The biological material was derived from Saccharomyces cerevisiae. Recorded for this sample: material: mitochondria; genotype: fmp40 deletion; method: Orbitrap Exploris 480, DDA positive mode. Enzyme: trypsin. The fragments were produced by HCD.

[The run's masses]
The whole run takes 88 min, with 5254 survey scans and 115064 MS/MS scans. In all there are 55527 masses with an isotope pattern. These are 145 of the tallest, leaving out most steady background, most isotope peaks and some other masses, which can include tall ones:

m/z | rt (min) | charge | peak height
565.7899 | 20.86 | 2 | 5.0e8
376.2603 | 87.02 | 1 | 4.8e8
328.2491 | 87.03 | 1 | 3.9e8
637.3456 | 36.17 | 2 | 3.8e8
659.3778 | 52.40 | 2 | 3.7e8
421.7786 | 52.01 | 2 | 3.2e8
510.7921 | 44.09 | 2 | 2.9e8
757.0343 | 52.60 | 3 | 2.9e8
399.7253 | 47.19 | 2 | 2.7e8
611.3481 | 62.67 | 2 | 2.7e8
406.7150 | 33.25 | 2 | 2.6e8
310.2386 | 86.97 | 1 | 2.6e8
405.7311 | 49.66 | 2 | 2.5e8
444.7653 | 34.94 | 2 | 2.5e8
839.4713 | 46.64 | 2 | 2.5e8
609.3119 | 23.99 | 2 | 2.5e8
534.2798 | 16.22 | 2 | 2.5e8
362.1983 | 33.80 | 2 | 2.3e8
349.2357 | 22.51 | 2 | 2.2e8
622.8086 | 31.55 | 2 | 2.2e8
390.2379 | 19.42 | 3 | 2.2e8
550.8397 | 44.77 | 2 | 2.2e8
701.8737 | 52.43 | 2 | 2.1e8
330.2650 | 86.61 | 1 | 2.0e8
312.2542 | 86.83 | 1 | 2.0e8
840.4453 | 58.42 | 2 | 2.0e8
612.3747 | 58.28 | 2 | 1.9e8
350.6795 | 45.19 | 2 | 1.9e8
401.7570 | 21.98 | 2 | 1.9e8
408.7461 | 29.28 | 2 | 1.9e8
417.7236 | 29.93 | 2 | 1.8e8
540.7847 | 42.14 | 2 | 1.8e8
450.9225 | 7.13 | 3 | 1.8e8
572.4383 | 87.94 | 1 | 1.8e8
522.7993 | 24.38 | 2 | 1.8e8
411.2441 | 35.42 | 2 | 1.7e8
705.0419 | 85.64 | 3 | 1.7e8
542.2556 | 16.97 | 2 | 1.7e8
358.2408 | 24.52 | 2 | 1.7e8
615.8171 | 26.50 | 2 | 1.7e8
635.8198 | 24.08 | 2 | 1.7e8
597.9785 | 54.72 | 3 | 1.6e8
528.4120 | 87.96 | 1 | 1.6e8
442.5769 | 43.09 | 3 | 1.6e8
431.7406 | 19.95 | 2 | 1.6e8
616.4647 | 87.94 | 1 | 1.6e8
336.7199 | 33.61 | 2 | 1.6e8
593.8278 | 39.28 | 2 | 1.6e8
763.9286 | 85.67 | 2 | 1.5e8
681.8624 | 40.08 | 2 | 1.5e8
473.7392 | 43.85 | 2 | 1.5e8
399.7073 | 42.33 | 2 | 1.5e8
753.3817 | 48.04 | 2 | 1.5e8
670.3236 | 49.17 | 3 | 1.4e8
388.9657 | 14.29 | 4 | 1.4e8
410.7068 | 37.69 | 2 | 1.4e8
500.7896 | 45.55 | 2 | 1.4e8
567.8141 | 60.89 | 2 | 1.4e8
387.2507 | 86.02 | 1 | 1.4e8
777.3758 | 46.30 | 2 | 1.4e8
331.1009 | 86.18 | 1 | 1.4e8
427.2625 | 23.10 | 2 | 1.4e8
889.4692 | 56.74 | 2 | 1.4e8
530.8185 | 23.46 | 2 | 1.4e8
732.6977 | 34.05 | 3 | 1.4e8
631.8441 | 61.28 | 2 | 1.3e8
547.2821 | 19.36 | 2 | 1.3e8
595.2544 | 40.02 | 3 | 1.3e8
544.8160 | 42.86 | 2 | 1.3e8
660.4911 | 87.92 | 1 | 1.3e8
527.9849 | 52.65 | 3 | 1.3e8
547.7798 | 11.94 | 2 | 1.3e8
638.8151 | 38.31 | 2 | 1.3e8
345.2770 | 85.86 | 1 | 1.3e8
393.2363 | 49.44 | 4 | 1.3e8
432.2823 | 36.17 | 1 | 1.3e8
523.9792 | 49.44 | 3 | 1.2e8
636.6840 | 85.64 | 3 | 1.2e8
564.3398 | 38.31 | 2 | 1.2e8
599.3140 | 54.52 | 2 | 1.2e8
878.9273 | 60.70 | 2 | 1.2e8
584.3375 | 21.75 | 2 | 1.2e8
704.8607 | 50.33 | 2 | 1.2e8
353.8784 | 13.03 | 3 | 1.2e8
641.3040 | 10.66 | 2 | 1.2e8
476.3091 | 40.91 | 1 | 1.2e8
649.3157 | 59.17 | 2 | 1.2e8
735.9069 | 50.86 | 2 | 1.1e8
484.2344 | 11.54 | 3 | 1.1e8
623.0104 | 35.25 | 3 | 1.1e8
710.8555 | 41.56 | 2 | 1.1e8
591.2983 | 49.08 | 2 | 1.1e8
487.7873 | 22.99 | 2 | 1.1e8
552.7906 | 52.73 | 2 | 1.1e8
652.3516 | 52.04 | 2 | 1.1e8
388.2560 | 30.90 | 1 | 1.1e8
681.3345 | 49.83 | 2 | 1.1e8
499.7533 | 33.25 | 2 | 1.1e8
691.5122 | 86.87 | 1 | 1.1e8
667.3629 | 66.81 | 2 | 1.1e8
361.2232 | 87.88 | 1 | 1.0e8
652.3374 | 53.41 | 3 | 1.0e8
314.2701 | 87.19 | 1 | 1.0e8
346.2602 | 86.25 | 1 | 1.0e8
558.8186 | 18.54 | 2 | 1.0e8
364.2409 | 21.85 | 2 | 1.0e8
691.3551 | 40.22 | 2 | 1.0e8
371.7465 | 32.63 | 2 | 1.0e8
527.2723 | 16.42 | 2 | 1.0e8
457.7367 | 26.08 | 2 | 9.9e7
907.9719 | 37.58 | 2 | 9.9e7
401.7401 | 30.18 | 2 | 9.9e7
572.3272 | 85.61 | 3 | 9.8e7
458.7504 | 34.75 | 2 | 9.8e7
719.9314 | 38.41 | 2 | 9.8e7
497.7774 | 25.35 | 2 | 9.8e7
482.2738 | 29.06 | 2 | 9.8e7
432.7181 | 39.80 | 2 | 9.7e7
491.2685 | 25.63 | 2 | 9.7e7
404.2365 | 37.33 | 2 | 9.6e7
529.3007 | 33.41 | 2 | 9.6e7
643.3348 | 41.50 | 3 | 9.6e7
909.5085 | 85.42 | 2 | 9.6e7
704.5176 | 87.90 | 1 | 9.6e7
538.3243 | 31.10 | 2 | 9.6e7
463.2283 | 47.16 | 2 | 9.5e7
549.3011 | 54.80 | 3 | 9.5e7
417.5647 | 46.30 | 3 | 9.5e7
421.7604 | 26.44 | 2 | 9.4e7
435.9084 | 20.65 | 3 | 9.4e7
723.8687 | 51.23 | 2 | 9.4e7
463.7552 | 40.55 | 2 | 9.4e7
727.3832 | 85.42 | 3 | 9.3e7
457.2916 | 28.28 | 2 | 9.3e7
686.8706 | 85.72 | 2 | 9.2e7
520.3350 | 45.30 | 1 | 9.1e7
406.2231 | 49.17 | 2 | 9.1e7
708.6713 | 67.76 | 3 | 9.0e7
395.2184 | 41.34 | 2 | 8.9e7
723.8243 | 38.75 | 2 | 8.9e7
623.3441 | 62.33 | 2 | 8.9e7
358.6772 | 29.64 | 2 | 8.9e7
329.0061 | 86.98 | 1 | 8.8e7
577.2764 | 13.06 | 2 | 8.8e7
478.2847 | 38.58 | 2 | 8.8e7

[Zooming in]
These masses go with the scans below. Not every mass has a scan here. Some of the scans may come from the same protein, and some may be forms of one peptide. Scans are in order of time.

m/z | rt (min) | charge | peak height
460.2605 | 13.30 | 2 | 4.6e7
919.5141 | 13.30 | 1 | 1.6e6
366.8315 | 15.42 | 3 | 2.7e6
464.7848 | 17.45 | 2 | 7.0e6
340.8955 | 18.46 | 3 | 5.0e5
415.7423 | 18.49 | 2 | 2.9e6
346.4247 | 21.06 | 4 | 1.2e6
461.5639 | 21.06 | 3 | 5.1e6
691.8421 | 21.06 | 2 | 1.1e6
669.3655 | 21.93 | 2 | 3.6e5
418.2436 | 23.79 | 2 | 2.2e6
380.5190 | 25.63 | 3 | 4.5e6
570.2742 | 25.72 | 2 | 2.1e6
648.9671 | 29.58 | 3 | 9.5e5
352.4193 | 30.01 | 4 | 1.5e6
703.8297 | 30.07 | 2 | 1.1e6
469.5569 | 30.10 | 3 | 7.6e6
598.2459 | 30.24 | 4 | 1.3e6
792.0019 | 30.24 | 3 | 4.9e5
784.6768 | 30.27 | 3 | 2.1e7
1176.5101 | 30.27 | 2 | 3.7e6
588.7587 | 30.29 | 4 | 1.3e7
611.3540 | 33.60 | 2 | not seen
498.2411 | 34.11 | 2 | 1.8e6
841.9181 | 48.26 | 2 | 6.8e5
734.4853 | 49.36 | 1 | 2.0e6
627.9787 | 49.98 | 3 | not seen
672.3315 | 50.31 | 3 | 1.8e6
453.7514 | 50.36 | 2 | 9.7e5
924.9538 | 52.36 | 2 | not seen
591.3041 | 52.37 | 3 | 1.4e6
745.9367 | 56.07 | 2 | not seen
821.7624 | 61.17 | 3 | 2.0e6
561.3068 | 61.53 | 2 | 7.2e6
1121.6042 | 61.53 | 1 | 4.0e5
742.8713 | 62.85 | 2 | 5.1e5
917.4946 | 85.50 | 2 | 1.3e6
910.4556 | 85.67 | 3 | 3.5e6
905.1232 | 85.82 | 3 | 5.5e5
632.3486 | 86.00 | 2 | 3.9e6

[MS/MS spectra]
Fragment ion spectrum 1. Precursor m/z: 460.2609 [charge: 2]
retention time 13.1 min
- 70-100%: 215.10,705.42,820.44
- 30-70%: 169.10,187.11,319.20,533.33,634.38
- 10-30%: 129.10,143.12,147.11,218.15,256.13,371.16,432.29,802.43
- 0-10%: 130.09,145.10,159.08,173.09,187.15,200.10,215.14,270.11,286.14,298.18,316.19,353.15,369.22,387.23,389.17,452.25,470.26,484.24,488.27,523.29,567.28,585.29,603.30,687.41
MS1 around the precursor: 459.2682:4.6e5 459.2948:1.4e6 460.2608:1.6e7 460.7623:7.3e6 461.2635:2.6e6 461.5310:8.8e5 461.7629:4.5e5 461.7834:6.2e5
Suggested sequence: VDATTITAK
Conf.: 99%
Source protein: External NADH-ubiquinone oxidoreductase 1, mitochondrial (NDE1, P40215)
Ions assigned: 147.11: y1, 218.15: y2, 319.20: y3, 432.29: y4, 533.33: y5, 634.38: y6, 705.42: y7, 820.44: y8, 215.10: b2, 286.14: b3, 129.10: y1-H2O, 130.09: y1-NH3, 687.41: y7-H2O, 802.43: y8-H2O, 187.11: a2, 145.10: internal AT-CO, 173.09: internal AT, 187.15: internal TI-CO, 215.14: internal TI, 298.18: internal TTI-H2O, 316.19: internal TTI, 387.23: internal ATTI, 389.17: internal DATT

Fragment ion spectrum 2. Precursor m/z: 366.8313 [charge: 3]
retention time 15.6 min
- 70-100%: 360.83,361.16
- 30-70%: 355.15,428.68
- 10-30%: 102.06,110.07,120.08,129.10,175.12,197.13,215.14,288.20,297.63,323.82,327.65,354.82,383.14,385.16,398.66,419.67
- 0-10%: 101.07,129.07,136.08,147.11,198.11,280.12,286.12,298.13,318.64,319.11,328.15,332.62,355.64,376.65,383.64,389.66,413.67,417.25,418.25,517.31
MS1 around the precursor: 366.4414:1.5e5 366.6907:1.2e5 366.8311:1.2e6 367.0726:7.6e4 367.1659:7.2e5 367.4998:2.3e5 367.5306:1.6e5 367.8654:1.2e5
Suggested sequence: EISDAQEIR with a calcium ion in place of two protons (+37.947 Da) (unlocalised)
Conf.: 90%
Source protein: External NADH-ubiquinone oxidoreductase 1, mitochondrial (NDE1, P40215)
Ions assigned: 175.12: y1, 288.20: y2, 327.65: y5²⁺, 385.16: y6²⁺, 428.68: y7²⁺, 286.12: y7³⁺, 323.82: y8³⁺, 318.64: y5-H2O²⁺, 376.65: y6-NH3²⁺, 419.67: y7-H2O²⁺, 102.06: a1, 215.14: a2, 360.83: precursor-H2O³⁺, 361.16: precursor-NH3³⁺, 101.07: imm(Q)

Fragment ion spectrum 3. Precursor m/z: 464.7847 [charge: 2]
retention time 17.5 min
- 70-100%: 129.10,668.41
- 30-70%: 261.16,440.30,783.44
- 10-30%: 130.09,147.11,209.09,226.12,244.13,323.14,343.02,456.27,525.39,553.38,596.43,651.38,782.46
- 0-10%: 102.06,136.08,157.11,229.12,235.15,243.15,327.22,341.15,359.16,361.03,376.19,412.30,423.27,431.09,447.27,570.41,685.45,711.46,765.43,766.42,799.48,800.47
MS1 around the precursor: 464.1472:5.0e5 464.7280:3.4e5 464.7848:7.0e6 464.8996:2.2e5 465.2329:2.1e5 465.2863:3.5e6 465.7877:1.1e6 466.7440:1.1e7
Suggested sequence: RGLLIDNK
Conf.: 99%
Source protein: External NADH-ubiquinone oxidoreductase 1, mitochondrial (NDE1, P40215)
Ions assigned: 147.11: y1, 261.16: y2, 376.19: y3, 327.22: b3, 440.30: b4, 553.38: b5, 668.41: b6, 782.46: b7, 129.10: y1-H2O, 130.09: y1-NH3, 243.15: y2-H2O, 244.13: y2-NH3, 359.16: y3-NH3, 423.27: b4-NH3, 651.38: b6-NH3, 765.43: b7-NH3, 412.30: a4, 525.39: a5, 456.27: precursor-NH3²⁺, 229.12: internal ID

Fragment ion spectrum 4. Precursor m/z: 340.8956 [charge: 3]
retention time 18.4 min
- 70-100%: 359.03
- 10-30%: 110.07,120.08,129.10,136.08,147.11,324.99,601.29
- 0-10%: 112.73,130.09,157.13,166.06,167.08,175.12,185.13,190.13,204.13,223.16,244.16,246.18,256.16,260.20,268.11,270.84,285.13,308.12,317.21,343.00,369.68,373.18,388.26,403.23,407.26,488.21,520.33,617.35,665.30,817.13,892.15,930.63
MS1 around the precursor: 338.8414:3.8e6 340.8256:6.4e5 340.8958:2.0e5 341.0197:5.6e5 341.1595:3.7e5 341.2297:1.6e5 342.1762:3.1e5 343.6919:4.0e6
Suggested sequence: RIHLIAAVK
Conf.: 99%
Source protein: Transposon Ty1-BR Gag-Pol polyprotein (TY1B-BR, Q12193) (or a close relative)
Ions assigned: 147.11: y1, 246.18: y2, 317.21: y3, 388.26: y4, 407.26: b3, 204.13: b3²⁺, 520.33: b4, 129.10: y1-H2O, 130.09: y1-NH3, 110.07: imm(H)

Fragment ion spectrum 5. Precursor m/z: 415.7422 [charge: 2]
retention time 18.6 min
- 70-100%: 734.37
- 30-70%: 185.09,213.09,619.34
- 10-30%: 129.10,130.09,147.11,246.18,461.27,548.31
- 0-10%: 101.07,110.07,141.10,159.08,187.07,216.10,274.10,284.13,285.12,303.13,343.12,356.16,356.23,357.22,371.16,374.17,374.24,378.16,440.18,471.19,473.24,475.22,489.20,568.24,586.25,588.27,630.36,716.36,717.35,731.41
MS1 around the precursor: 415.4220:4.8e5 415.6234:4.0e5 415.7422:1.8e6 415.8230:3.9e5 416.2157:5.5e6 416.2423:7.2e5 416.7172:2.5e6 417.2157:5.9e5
Suggested sequence: VTNIIDR
Conf.: 55%
Alternatives: VTNILDR (35%)
Source protein: Transposon Ty1-BR Gag-Pol polyprotein (TY1B-BR, Q12193) (or a close relative)
Ions assigned for the leading candidate: 630.36: y5, 731.41: y6

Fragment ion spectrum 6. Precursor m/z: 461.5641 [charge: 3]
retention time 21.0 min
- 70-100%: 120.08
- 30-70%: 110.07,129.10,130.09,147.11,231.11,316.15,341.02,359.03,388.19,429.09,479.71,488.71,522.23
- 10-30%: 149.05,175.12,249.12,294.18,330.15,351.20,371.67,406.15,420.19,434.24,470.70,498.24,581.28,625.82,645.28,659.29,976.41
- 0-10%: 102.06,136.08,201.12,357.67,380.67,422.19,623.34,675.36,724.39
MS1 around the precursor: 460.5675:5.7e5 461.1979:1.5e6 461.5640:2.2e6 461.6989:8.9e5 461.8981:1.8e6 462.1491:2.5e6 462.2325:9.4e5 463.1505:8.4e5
Suggested sequence: SRYDHTTDIFK
Conf.: 99%
Source protein: Small ribosomal subunit protein mS35 (RSM24, Q03976)
Ions assigned: 147.11: y1, 294.18: y2, 623.34: y5, 724.39: y6, 522.23: b4, 659.29: b5, 330.15: b5²⁺, 380.67: b6²⁺, 976.41: b8, 488.71: b8²⁺, 129.10: y1-H2O, 130.09: y1-NH3, 371.67: b6-H2O²⁺, 422.19: b7-H2O²⁺, 479.71: b8-H2O²⁺, 110.07: imm(H), 120.08: imm(F), 136.08: imm(Y)

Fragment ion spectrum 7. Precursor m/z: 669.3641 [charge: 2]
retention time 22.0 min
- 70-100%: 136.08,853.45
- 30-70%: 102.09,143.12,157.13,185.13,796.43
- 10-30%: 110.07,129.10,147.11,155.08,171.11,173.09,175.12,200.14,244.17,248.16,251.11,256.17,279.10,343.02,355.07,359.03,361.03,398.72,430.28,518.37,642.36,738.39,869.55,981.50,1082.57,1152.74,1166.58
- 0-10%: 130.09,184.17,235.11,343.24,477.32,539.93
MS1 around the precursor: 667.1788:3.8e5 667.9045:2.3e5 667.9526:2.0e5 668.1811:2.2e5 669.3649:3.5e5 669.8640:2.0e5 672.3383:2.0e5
Suggested sequence: AIATQGPGPDGVVR
Conf.: 99%
Source protein: Protein MGR2 (MGR2, Q02889)
Ions assigned: 175.12: y1, 430.28: y4, 642.36: y6, 796.43: y8, 398.72: y8²⁺, 853.45: y9, 981.50: y10, 1082.57: y11, 185.13: b2, 256.17: b3, 157.13: a2

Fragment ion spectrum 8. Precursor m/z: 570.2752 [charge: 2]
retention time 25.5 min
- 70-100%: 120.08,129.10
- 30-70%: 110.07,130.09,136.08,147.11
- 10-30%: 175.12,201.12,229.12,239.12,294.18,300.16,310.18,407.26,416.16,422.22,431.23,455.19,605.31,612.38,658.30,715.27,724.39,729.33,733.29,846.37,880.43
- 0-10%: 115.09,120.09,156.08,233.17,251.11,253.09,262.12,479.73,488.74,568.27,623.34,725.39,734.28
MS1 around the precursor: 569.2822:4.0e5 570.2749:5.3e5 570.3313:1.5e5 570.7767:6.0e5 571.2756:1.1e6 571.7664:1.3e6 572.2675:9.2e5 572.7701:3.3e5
Relative to scan 6, this peptide measures about 243.13 Da lighter. Shared peaks include that scan's y1, y2, y5 and y6. Shifted by that mass: that scan's b5 to 416.16 (b3 here), b8 to 733.29 (b6 here).
Suggested sequence: YDHTTDIFK
Conf.: 99%
Source protein: Small ribosomal subunit protein mS35 (RSM24, Q03976)
Ions assigned: 147.11: y1, 294.18: y2, 407.26: y3, 623.34: y5, 724.39: y6, 431.23: y7²⁺, 488.74: y8²⁺, 416.16: b3, 733.29: b6, 846.37: b7, 129.10: y1-H2O, 130.09: y1-NH3, 422.22: y7-H2O²⁺, 479.73: y8-H2O²⁺, 715.27: b6-H2O, 251.11: a2, 201.12: internal DI-CO, 229.12: internal DI, 239.12: internal HT, 253.09: internal DH, 110.07: imm(H), 120.08: imm(F), 136.08: imm(Y)

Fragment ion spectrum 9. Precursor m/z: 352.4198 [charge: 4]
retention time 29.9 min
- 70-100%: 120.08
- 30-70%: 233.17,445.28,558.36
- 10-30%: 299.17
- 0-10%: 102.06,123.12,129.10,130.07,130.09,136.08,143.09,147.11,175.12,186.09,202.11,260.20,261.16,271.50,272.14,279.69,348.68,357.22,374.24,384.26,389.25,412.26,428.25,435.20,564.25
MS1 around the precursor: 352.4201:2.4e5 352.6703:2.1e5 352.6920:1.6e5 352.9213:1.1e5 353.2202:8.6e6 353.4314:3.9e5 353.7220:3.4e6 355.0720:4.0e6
Suggested sequence: RDYEFPEHWK
Conf.: 99%
Source protein: Small ribosomal subunit protein mS35 (RSM24, Q03976)
Ions assigned: 147.11: y1, 348.68: y5²⁺, 272.14: b2, 435.20: b3, 564.25: b4, 129.10: y1-H2O, 130.09: y1-NH3, 102.06: imm(E), 120.08: imm(F), 136.08: imm(Y)

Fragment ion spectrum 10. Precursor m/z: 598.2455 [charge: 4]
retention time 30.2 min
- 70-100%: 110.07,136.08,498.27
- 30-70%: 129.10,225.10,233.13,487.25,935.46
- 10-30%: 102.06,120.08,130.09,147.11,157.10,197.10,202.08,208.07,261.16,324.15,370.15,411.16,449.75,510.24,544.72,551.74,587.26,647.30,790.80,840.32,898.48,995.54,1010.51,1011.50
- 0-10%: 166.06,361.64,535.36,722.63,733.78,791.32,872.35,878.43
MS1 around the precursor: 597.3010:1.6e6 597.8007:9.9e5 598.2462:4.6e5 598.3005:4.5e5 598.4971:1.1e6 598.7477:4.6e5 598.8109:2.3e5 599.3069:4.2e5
Suggested sequence: SHGEVHYYEAEAYDVDPENK and a calcium ion in place of two protons (+37.947 Da), position not fixed by the fragments
Conf.: 90%
Source protein: External NADH-ubiquinone oxidoreductase 1, mitochondrial (NDE1, P40215)
Ions assigned: 147.11: y1, 261.16: y2, 487.25: y4, 370.15: y6²⁺, 544.72: y9²⁺, 790.80: y13²⁺, 872.35: y14²⁺, 722.63: y18³⁺, 225.10: b2, 411.16: b4, 510.24: b5, 647.30: b6, 324.15: b6²⁺, 551.74: b9²⁺, 587.26: b10²⁺, 129.10: y1-H2O, 130.09: y1-NH3, 361.64: y6-NH3²⁺, 197.10: a2, 102.06: imm(E), 110.07: imm(H), 136.08: imm(Y)

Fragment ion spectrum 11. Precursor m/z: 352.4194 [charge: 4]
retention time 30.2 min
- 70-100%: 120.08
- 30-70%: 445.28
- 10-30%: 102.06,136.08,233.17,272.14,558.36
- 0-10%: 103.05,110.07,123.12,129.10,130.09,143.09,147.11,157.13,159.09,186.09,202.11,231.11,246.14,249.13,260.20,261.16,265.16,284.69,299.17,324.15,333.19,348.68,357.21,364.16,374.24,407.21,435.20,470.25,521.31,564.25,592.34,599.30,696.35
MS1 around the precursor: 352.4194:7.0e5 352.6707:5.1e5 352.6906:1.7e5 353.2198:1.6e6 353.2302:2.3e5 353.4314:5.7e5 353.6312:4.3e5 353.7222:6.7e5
The same precursor as scan 9 and at about the same time. The peaks in common include scan 9's b2, b3, b4, y1 and y5²⁺.
Suggested sequence: RDYEFPEHWK
Conf.: 99%
Source protein: Small ribosomal subunit protein mS35 (RSM24, Q03976)
Ions assigned: 147.11: y1, 333.19: y2, 470.25: y3, 599.30: y4, 696.35: y5, 348.68: y5²⁺, 272.14: b2, 435.20: b3, 564.25: b4, 129.10: y1-H2O, 130.09: y1-NH3, 407.21: a3, 324.15: internal HW, 364.16: internal PEH, 102.06: imm(E), 110.07: imm(H), 120.08: imm(F), 136.08: imm(Y), 159.09: imm(W)

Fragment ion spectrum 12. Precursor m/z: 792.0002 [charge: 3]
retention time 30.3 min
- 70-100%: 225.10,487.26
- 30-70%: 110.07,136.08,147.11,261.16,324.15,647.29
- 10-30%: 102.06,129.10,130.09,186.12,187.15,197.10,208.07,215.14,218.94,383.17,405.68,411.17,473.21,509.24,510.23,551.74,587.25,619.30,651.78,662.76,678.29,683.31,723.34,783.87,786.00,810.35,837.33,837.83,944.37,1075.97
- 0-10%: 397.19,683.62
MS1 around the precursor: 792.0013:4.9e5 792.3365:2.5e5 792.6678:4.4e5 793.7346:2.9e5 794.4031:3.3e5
Relative to scan 10, the neutral mass is about 15.97 Da lighter. Shared peaks include scan 10's b5, b6, b6²⁺, b9²⁺, b10²⁺, y1, y2 and y4.
Suggested sequence: SHGEVHYYEAEAYDVDPENK plus a sodium ion in place of a proton (+21.982 Da), site not determined
Conf.: 90%
Source protein: External NADH-ubiquinone oxidoreductase 1, mitochondrial (NDE1, P40215)
Ions assigned: 147.11: y1, 261.16: y2, 487.26: y4, 225.10: b2, 411.17: b4, 510.23: b5, 647.29: b6, 324.15: b6²⁺, 810.35: b7, 405.68: b7²⁺, 551.74: b9²⁺, 587.25: b10²⁺, 662.76: b11²⁺, 837.33: b14²⁺, 944.37: b16²⁺, 129.10: y1-H2O, 130.09: y1-NH3, 197.10: a2, 383.17: a4, 786.00: precursor-H2O³⁺, 102.06: imm(E), 110.07: imm(H), 136.08: imm(Y), 837.83: b14²⁺ iso1

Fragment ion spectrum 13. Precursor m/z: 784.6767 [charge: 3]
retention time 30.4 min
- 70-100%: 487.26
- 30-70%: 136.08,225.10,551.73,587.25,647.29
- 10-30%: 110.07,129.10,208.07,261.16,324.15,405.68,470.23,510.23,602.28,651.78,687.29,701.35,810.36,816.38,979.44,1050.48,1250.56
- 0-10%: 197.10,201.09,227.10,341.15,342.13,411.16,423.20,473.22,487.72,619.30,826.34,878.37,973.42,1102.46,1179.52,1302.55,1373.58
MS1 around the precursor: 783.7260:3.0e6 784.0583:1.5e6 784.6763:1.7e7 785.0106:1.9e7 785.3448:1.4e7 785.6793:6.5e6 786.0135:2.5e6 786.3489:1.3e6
Relative to scan 12, this peptide measures about 21.97 Da lighter. Recurring here: scan 12's b6, b6²⁺, b7, b7²⁺, b9²⁺, b10²⁺, y2 and y4. Shifted by that mass, divided by the ion's charge: scan 12's b11²⁺ to 651.78, b14²⁺ to 826.34.
Suggested sequence: SHGEVHYYEAEAYDVDPENK
Conf.: 99%
Source protein: External NADH-ubiquinone oxidoreductase 1, mitochondrial (NDE1, P40215)
Ions assigned: 261.16: y2, 487.26: y4, 602.28: y5, 701.35: y6, 816.38: y7, 979.44: y8, 1050.48: y9, 1179.52: y10, 1250.56: y11, 225.10: b2, 411.16: b4, 510.23: b5, 647.29: b6, 324.15: b6²⁺, 810.36: b7, 405.68: b7²⁺, 973.42: b8, 1102.46: b9, 551.73: b9²⁺, 587.25: b10²⁺, 1302.55: b11, 651.78: b11²⁺, 1373.58: b12, 687.29: b12²⁺, 826.34: b14²⁺, 129.10: y1-H2O, 470.23: y4-NH3, 197.10: a2, 619.30: a6, 201.09: internal EA, 227.10: internal PE, 341.15: internal PEN, 342.13: internal DPE, 423.20: internal HGEV, 110.07: imm(H), 136.08: imm(Y)

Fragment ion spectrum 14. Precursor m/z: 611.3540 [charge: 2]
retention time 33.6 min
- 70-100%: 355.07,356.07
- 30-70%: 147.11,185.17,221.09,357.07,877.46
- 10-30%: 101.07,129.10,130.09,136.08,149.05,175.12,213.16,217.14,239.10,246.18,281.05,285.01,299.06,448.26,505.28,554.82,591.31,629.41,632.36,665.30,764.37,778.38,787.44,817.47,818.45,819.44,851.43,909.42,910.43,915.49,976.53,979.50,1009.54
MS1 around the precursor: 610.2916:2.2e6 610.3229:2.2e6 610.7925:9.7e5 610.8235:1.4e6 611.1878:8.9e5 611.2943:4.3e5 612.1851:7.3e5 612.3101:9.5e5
Suggested sequence: LVGGHEGAGVVVK
Conf.: 99%
Source protein: Alcohol dehydrogenase 3, mitochondrial (ADH3, P07246)
Ions assigned: 147.11: y1, 246.18: y2, 629.41: y7, 448.26: y9²⁺, 1009.54: y11, 505.28: y11²⁺, 554.82: y12²⁺, 213.16: b2, 877.46: b10, 976.53: b11, 129.10: y1-H2O, 130.09: y1-NH3, 185.17: a2

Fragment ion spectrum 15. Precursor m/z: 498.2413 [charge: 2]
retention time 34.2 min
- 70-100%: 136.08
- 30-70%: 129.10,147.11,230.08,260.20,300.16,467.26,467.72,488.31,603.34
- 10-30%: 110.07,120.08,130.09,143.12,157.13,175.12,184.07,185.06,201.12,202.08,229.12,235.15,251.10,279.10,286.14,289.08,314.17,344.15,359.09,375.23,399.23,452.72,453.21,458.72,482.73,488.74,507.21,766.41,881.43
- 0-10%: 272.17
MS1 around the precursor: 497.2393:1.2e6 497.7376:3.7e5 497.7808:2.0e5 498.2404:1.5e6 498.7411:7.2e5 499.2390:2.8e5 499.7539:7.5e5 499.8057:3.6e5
Suggested sequence: NDYDLDLK
Conf.: 99%
Source protein: External NADH-ubiquinone oxidoreductase 1, mitochondrial (NDE1, P40215)
Ions assigned: 147.11: y1, 260.20: y2, 375.23: y3, 488.31: y4, 603.34: y5, 881.43: y7, 230.08: b2, 129.10: y1-H2O, 130.09: y1-NH3, 202.08: a2, 201.12: internal DL-CO, 229.12: internal DL, 251.10: internal DY-CO, 279.10: internal DY, 344.15: internal DLD, 507.21: internal DYDL, 136.08: imm(Y)

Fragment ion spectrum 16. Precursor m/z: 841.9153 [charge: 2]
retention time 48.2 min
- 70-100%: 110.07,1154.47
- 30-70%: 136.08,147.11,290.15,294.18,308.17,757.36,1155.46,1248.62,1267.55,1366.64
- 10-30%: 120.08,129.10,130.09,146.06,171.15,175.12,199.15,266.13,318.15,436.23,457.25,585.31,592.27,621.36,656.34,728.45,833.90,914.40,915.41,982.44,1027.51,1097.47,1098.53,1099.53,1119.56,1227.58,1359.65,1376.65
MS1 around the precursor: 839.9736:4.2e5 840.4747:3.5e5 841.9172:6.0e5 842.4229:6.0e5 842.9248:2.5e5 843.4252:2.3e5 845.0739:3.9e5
Suggested sequence: VAHQEGEYLAQYFK
Conf.: 99%
Source protein: External NADH-ubiquinone oxidoreductase 1, mitochondrial (NDE1, P40215)
Ions assigned: 147.11: y1, 294.18: y2, 457.25: y3, 585.31: y4, 656.34: y5, 308.17: b3, 436.23: b4, 914.40: b8, 1098.53: b10, 129.10: y1-H2O, 130.09: y1-NH3, 110.07: imm(H), 120.08: imm(F), 136.08: imm(Y), 1099.53: b10 iso1

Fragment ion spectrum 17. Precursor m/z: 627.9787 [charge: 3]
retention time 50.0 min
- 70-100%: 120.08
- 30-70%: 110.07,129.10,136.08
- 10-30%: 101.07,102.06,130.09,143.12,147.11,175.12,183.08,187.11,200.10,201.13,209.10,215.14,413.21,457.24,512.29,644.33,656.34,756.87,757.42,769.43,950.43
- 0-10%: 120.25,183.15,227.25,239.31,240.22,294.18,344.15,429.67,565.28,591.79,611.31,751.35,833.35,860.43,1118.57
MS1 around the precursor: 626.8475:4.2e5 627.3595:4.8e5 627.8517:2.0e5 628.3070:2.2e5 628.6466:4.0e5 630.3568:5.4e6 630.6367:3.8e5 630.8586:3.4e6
Relative to scan 16, the neutral mass is about 199.10 Da heavier. The peaks in common include scan 16's y1, y2, y3 and y5.
Suggested sequence: AQVAHQEGEYLAQYFK
Conf.: 99%
Source protein: External NADH-ubiquinone oxidoreductase 1, mitochondrial (NDE1, P40215)
Ions assigned: 147.11: y1, 294.18: y2, 457.24: y3, 656.34: y5, 769.43: y6, 1118.57: y9, 756.87: y12²⁺, 200.10: b2, 950.43: b9, 129.10: y1-H2O, 130.09: y1-NH3, 183.08: b2-NH3, 209.10: internal AH, 101.07: imm(Q), 102.06: imm(E), 110.07: imm(H), 120.08: imm(F), 136.08: imm(Y)

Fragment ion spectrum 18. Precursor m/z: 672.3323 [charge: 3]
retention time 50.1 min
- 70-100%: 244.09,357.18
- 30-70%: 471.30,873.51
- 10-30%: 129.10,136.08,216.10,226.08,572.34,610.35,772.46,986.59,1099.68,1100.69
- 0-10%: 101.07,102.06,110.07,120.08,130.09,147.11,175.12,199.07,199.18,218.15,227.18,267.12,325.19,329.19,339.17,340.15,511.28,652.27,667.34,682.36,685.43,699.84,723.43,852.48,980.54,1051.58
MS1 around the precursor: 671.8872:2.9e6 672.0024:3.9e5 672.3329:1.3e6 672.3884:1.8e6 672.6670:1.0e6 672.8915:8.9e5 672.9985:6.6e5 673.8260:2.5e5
Suggested sequence: M[Oxidation]FDELPSQAQELVAQHR
Conf.: 90%
Source protein: Small ribosomal subunit protein mS35 (RSM24, Q03976)
Ions assigned: 175.12: y1, 511.28: y4, 610.35: y5, 723.43: y6, 852.48: y7, 980.54: y8, 1051.58: y9, 682.36: y12²⁺, 652.27: b5, 267.12: a2, 101.07: imm(Q), 102.06: imm(E), 110.07: imm(H), 120.08: imm(F)

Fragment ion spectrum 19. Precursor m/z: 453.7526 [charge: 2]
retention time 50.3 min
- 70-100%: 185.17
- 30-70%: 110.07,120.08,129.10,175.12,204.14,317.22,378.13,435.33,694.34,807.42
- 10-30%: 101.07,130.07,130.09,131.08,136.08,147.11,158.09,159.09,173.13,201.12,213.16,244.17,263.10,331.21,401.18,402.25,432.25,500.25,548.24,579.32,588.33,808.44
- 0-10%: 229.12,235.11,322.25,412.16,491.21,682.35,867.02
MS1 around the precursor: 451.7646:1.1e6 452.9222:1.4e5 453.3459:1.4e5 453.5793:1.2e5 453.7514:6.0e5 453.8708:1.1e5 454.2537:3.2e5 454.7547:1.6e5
Suggested sequence: VLDFDLGK
Conf.: 99%
Source protein: Mitochondrial distribution and morphology protein 12 (MDM12, Q92328)
Ions assigned: 147.11: y1, 204.14: y2, 317.22: y3, 432.25: y4, 579.32: y5, 694.34: y6, 807.42: y7, 213.16: b2, 129.10: y1-H2O, 130.09: y1-NH3, 185.17: a2, 235.11: internal DF-CO, 263.10: internal DF, 378.13: internal DFD, 491.21: internal LDFD, 120.08: imm(F)

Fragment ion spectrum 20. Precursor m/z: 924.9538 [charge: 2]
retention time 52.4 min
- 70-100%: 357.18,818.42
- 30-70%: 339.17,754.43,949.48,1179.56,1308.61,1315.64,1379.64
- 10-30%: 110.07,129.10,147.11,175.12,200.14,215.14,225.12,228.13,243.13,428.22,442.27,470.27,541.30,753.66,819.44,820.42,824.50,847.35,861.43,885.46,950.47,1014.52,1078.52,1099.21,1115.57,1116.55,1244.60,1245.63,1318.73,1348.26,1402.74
Suggested sequence: no reliable match

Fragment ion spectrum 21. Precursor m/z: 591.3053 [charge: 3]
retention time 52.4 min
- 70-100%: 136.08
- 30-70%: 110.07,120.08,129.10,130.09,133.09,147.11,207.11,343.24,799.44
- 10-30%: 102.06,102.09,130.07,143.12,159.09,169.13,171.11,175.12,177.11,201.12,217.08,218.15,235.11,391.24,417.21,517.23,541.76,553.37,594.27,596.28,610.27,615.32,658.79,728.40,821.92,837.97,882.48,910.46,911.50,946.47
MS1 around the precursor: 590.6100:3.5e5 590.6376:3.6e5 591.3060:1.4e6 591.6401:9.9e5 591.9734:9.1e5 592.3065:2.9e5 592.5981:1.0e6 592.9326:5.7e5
Suggested sequence: TDLHAWHGDWPLPVK
Conf.: 99%
Source protein: Alcohol dehydrogenase 3, mitochondrial (ADH3, P07246) (or a close relative)
Ions assigned: 147.11: y1, 343.24: y3, 553.37: y5, 911.50: y8, 217.08: b2, 517.23: b9²⁺, 610.27: b10²⁺, 658.79: b11²⁺, 129.10: y1-H2O, 130.09: y1-NH3, 110.07: imm(H), 159.09: imm(W)

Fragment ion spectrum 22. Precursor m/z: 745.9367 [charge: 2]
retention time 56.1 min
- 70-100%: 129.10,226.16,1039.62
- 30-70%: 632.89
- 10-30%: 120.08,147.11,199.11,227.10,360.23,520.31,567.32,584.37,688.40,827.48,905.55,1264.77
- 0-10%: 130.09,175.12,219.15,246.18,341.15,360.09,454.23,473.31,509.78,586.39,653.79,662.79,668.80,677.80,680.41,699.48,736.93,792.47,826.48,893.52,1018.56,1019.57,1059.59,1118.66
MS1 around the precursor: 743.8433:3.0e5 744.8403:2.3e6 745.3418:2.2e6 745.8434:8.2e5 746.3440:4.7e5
Suggested sequence: PEPKPNEILINVK
Conf.: 99%
Source protein: Alcohol dehydrogenase 3, mitochondrial (ADH3, P07246)
Ions assigned: 147.11: y1, 246.18: y2, 360.23: y3, 473.31: y4, 586.39: y5, 699.48: y6, 1039.62: y9, 520.31: y9²⁺, 584.37: y10²⁺, 1264.77: y11, 632.89: y11²⁺, 227.10: b2, 1018.56: b9, 509.78: b9²⁺, 129.10: y1-H2O, 130.09: y1-NH3, 688.40: y12-H2O²⁺, 199.11: a2, 736.93: precursor-H2O²⁺, 226.16: internal PK, 341.15: internal PNE, 454.23: internal PNEI, 567.32: internal PNEIL

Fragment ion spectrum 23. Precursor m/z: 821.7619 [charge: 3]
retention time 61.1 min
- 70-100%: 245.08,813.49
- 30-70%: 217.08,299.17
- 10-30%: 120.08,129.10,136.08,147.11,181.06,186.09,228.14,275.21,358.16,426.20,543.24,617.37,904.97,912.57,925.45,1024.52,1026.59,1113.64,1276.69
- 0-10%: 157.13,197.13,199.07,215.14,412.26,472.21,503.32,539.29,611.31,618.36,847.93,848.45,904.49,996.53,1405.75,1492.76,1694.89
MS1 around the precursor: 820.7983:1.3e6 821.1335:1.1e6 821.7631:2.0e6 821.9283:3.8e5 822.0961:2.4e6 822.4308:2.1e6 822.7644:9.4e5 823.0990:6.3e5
Suggested sequence: DELNALLTTSEYSNVPVNDIKK
Conf.: 99%
Source protein: Small ribosomal subunit protein mS35 (RSM24, Q03976)
Ions assigned: 147.11: y1, 275.21: y2, 503.32: y4, 617.37: y5, 813.49: y7, 912.57: y8, 1026.59: y9, 1113.64: y10, 1276.69: y11, 1405.75: y12, 1492.76: y13, 1694.89: y15, 847.93: y15²⁺, 904.49: y16²⁺, 996.53: y18²⁺, 245.08: b2, 358.16: b3, 472.21: b4, 543.24: b5, 129.10: y1-H2O, 217.08: a2, 186.09: internal NA, 197.13: internal VP, 215.14: internal LT, 228.14: internal LN, 299.17: internal LNA, 412.26: internal LNAL, 426.20: internal PVND, 136.08: imm(Y)

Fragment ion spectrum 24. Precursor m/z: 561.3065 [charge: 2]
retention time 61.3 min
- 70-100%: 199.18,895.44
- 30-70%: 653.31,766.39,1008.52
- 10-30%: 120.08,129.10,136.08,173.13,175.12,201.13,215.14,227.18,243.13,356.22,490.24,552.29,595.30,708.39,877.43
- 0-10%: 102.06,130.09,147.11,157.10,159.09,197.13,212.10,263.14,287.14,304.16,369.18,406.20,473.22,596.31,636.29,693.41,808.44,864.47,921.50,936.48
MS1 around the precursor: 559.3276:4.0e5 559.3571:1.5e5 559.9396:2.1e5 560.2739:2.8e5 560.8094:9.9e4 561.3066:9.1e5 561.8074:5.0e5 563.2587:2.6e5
Suggested sequence: ILELYWER
Conf.: 99%
Source protein: Small ribosomal subunit protein mS35 (RSM24, Q03976)
Ions assigned: 175.12: y1, 304.16: y2, 490.24: y3, 653.31: y4, 766.39: y5, 895.44: y6, 1008.52: y7, 227.18: b2, 356.22: b3, 287.14: y2-NH3, 473.22: y3-NH3, 636.29: y4-NH3, 877.43: y6-H2O, 199.18: a2, 215.14: internal LE-CO, 243.13: internal LE, 406.20: internal ELY, 102.06: imm(E), 136.08: imm(Y), 159.09: imm(W)

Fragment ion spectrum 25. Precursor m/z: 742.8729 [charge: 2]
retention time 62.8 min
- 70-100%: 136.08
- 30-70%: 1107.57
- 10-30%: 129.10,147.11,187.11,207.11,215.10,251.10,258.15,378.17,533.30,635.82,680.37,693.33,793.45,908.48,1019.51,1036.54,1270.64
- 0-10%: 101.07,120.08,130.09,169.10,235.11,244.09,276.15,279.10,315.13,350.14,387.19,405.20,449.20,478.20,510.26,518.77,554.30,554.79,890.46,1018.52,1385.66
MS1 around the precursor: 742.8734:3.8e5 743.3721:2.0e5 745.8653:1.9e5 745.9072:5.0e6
Suggested sequence: VDYAQDLFKEEK
Conf.: 99%
Source protein: External NADH-ubiquinone oxidoreductase 1, mitochondrial (NDE1, P40215)
Ions assigned: 147.11: y1, 276.15: y2, 405.20: y3, 533.30: y4, 680.37: y5, 793.45: y6, 908.48: y7, 1036.54: y8, 518.77: y8²⁺, 1107.57: y9, 554.30: y9²⁺, 1270.64: y10, 635.82: y10²⁺, 1385.66: y11, 693.33: y11²⁺, 215.10: b2, 378.17: b3, 449.20: b4, 129.10: y1-H2O, 130.09: y1-NH3, 258.15: y2-H2O, 387.19: y3-H2O, 1018.52: y8-H2O, 1019.51: y8-NH3, 510.26: y8-NH3²⁺, 187.11: a2, 207.11: internal YA-CO, 235.11: internal YA, 244.09: internal QD, 251.10: internal DY-CO, 279.10: internal DY, 315.13: internal AQD, 350.14: internal DYA, 478.20: internal DYAQ, 101.07: imm(Q), 120.08: imm(F), 136.08: imm(Y)

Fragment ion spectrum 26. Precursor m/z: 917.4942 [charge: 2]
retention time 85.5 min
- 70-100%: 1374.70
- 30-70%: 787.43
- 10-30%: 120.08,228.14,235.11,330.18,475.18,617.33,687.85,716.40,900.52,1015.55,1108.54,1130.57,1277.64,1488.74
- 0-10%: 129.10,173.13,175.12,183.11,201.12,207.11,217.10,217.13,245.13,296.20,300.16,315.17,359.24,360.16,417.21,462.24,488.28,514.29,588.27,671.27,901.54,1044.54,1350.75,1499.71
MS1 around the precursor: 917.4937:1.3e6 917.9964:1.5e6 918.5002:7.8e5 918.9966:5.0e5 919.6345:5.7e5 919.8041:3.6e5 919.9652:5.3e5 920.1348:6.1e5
Suggested sequence: no confident match

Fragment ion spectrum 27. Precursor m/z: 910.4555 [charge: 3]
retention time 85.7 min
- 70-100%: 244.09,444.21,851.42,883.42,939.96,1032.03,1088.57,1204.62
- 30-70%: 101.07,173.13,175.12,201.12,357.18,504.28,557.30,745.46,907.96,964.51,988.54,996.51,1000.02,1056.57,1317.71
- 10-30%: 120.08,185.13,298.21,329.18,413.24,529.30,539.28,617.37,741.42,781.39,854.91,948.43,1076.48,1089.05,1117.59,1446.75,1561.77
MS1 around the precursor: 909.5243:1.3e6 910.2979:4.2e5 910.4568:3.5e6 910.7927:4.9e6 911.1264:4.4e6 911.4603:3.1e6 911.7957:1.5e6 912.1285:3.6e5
Suggested sequence: AGDWVAISGAAGGLGSLAVQYATAM[Oxidation]GYR
Conf.: 60%
Alternatives: something unlisted (40%)
Source protein: Alcohol dehydrogenase 3, mitochondrial (ADH3, P07246), if the peptide is right
Ions assigned: 175.12: y1, 948.43: y8, 1076.48: y9, 244.09: b3, 101.07: a2

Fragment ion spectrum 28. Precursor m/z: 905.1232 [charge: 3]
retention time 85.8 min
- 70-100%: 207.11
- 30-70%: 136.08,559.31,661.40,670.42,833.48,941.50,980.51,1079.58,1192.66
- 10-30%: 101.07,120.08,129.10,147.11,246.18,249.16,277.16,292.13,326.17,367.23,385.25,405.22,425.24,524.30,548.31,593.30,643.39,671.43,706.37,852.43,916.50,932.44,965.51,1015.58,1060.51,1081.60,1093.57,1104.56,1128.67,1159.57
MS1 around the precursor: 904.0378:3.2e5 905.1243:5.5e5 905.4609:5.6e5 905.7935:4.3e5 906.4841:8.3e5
Suggested sequence: AGDWVAISGAAGGLGSLAVQYATAMGYR
Conf.: 60%
Alternatives: something unlisted (40%)
Source protein: Alcohol dehydrogenase 3, mitochondrial (ADH3, P07246), if the peptide is right
Ions assigned: 932.44: y8, 1060.51: y9, 1159.57: y10, 101.07: a2, 136.08: imm(Y)

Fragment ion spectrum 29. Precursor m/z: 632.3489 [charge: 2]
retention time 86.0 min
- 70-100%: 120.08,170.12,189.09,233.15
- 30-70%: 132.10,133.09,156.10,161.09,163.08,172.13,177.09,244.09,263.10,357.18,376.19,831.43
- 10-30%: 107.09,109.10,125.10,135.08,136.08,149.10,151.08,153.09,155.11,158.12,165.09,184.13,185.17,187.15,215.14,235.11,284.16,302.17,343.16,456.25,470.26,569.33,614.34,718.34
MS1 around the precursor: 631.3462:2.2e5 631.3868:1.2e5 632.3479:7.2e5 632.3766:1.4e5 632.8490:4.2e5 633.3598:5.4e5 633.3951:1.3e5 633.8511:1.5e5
Suggested sequence: FDIVDQLLSTL
Conf.: 99%
Source protein: Small ribosomal subunit protein mS35 (RSM24, Q03976)
Ions assigned: 132.10: y1, 233.15: y2, 263.10: b2, 376.19: b3, 718.34: b6, 831.43: b7, 215.14: y2-H2O, 302.17: y3-H2O, 235.11: a2, 343.16: internal VDQ, 357.18: internal DQL, 456.25: internal IVDQ, 470.26: internal DQLL, 120.08: imm(F)

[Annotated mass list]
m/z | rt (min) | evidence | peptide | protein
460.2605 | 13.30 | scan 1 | VDATTITAK | NDE1
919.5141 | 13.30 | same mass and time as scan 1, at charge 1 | VDATTITAK | NDE1
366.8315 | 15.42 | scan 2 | EISDAQEIR with a calcium ion in place of two protons (+37.947 Da) (unlocalised) | NDE1
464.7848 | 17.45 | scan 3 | RGLLIDNK | NDE1
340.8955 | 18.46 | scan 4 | RIHLIAAVK | TY1B-BR (or a close relative)
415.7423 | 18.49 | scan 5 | VTNIIDR (I or L uncertain) | TY1B-BR (or a close relative)
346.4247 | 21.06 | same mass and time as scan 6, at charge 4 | SRYDHTTDIFK | RSM24
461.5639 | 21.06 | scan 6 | SRYDHTTDIFK | RSM24
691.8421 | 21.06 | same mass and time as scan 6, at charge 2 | SRYDHTTDIFK | RSM24
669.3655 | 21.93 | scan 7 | AIATQGPGPDGVVR | MGR2
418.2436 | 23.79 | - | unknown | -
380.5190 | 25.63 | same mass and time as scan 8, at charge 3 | YDHTTDIFK | RSM24
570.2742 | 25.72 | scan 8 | YDHTTDIFK | RSM24
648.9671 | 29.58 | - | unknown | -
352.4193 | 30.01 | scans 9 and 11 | RDYEFPEHWK | RSM24
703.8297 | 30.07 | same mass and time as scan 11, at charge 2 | RDYEFPEHWK | RSM24
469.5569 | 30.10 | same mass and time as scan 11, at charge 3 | RDYEFPEHWK | RSM24
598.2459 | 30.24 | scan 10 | SHGEVHYYEAEAYDVDPENK with a calcium ion in place of two protons (+37.947 Da); the site is not settled | NDE1
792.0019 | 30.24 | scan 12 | SHGEVHYYEAEAYDVDPENK with a sodium ion in place of a proton (+21.982 Da); the site is not settled | NDE1
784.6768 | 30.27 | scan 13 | SHGEVHYYEAEAYDVDPENK | NDE1
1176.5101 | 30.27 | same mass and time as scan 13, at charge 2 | SHGEVHYYEAEAYDVDPENK | NDE1
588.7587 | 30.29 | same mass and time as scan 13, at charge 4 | SHGEVHYYEAEAYDVDPENK | NDE1
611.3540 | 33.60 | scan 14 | LVGGHEGAGVVVK | ADH3
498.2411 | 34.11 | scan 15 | NDYDLDLK | NDE1
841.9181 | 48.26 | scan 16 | VAHQEGEYLAQYFK | NDE1
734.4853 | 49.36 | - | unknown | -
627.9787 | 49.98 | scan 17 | AQVAHQEGEYLAQYFK | NDE1
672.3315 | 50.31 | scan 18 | M[Oxidation]FDELPSQAQELVAQHR | RSM24
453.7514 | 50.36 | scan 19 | VLDFDLGK | MDM12
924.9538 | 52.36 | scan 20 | unknown | -
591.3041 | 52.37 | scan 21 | TDLHAWHGDWPLPVK | ADH3 (or a close relative)
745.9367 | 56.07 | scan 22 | PEPKPNEILINVK | ADH3
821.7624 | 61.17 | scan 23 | DELNALLTTSEYSNVPVNDIKK | RSM24
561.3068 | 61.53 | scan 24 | ILELYWER | RSM24
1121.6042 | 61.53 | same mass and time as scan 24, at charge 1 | ILELYWER | RSM24
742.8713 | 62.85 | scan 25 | VDYAQDLFKEEK | NDE1
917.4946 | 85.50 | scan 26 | unknown | -
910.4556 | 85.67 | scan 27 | AGDWVAISGAAGGLGSLAVQYATAM[Oxidation]GYR (uncertain) | ADH3, if the peptide is right
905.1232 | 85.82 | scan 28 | AGDWVAISGAAGGLGSLAVQYATAMGYR (uncertain) | ADH3, if the peptide is right
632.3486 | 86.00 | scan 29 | FDIVDQLLSTL | RSM24

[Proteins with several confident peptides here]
- Scans 1, 2, 3, 10, 12, 13, 15, 16, 17 and 25: 8 peptides of External NADH-ubiquinone oxidoreductase 1, mitochondrial (NDE1, P40215). These scans cover residues 177-196, 207-214, 243-251, 332-343, 355-363, 403-410 and 436-451 of its 560 residues.
- Scans 4 and 5: 2 peptides of Transposon Ty1-BR Gag-Pol polyprotein (TY1B-BR, Q12193). These scans cover residues 290-296 and 1213-1221 of its 1756 residues. Each could also come from a close relative.
- Scans 6, 8, 9, 11, 18, 23, 24 and 29: 7 peptides of Small ribosomal subunit protein mS35 (RSM24, Q03976). These scans cover residues 65-72, 85-106, 133-149, 225-235, 290-299 and 309-319 of its 319 residues.
- Scans 14, 21 and 22: 3 peptides of Alcohol dehydrogenase 3, mitochondrial (ADH3, P07246). These scans cover residues 54-66, 73-87 and 90-102 of its 375 residues. 1 of the peptides could also come from a close relative. Scans 27 and 28 may belong here too.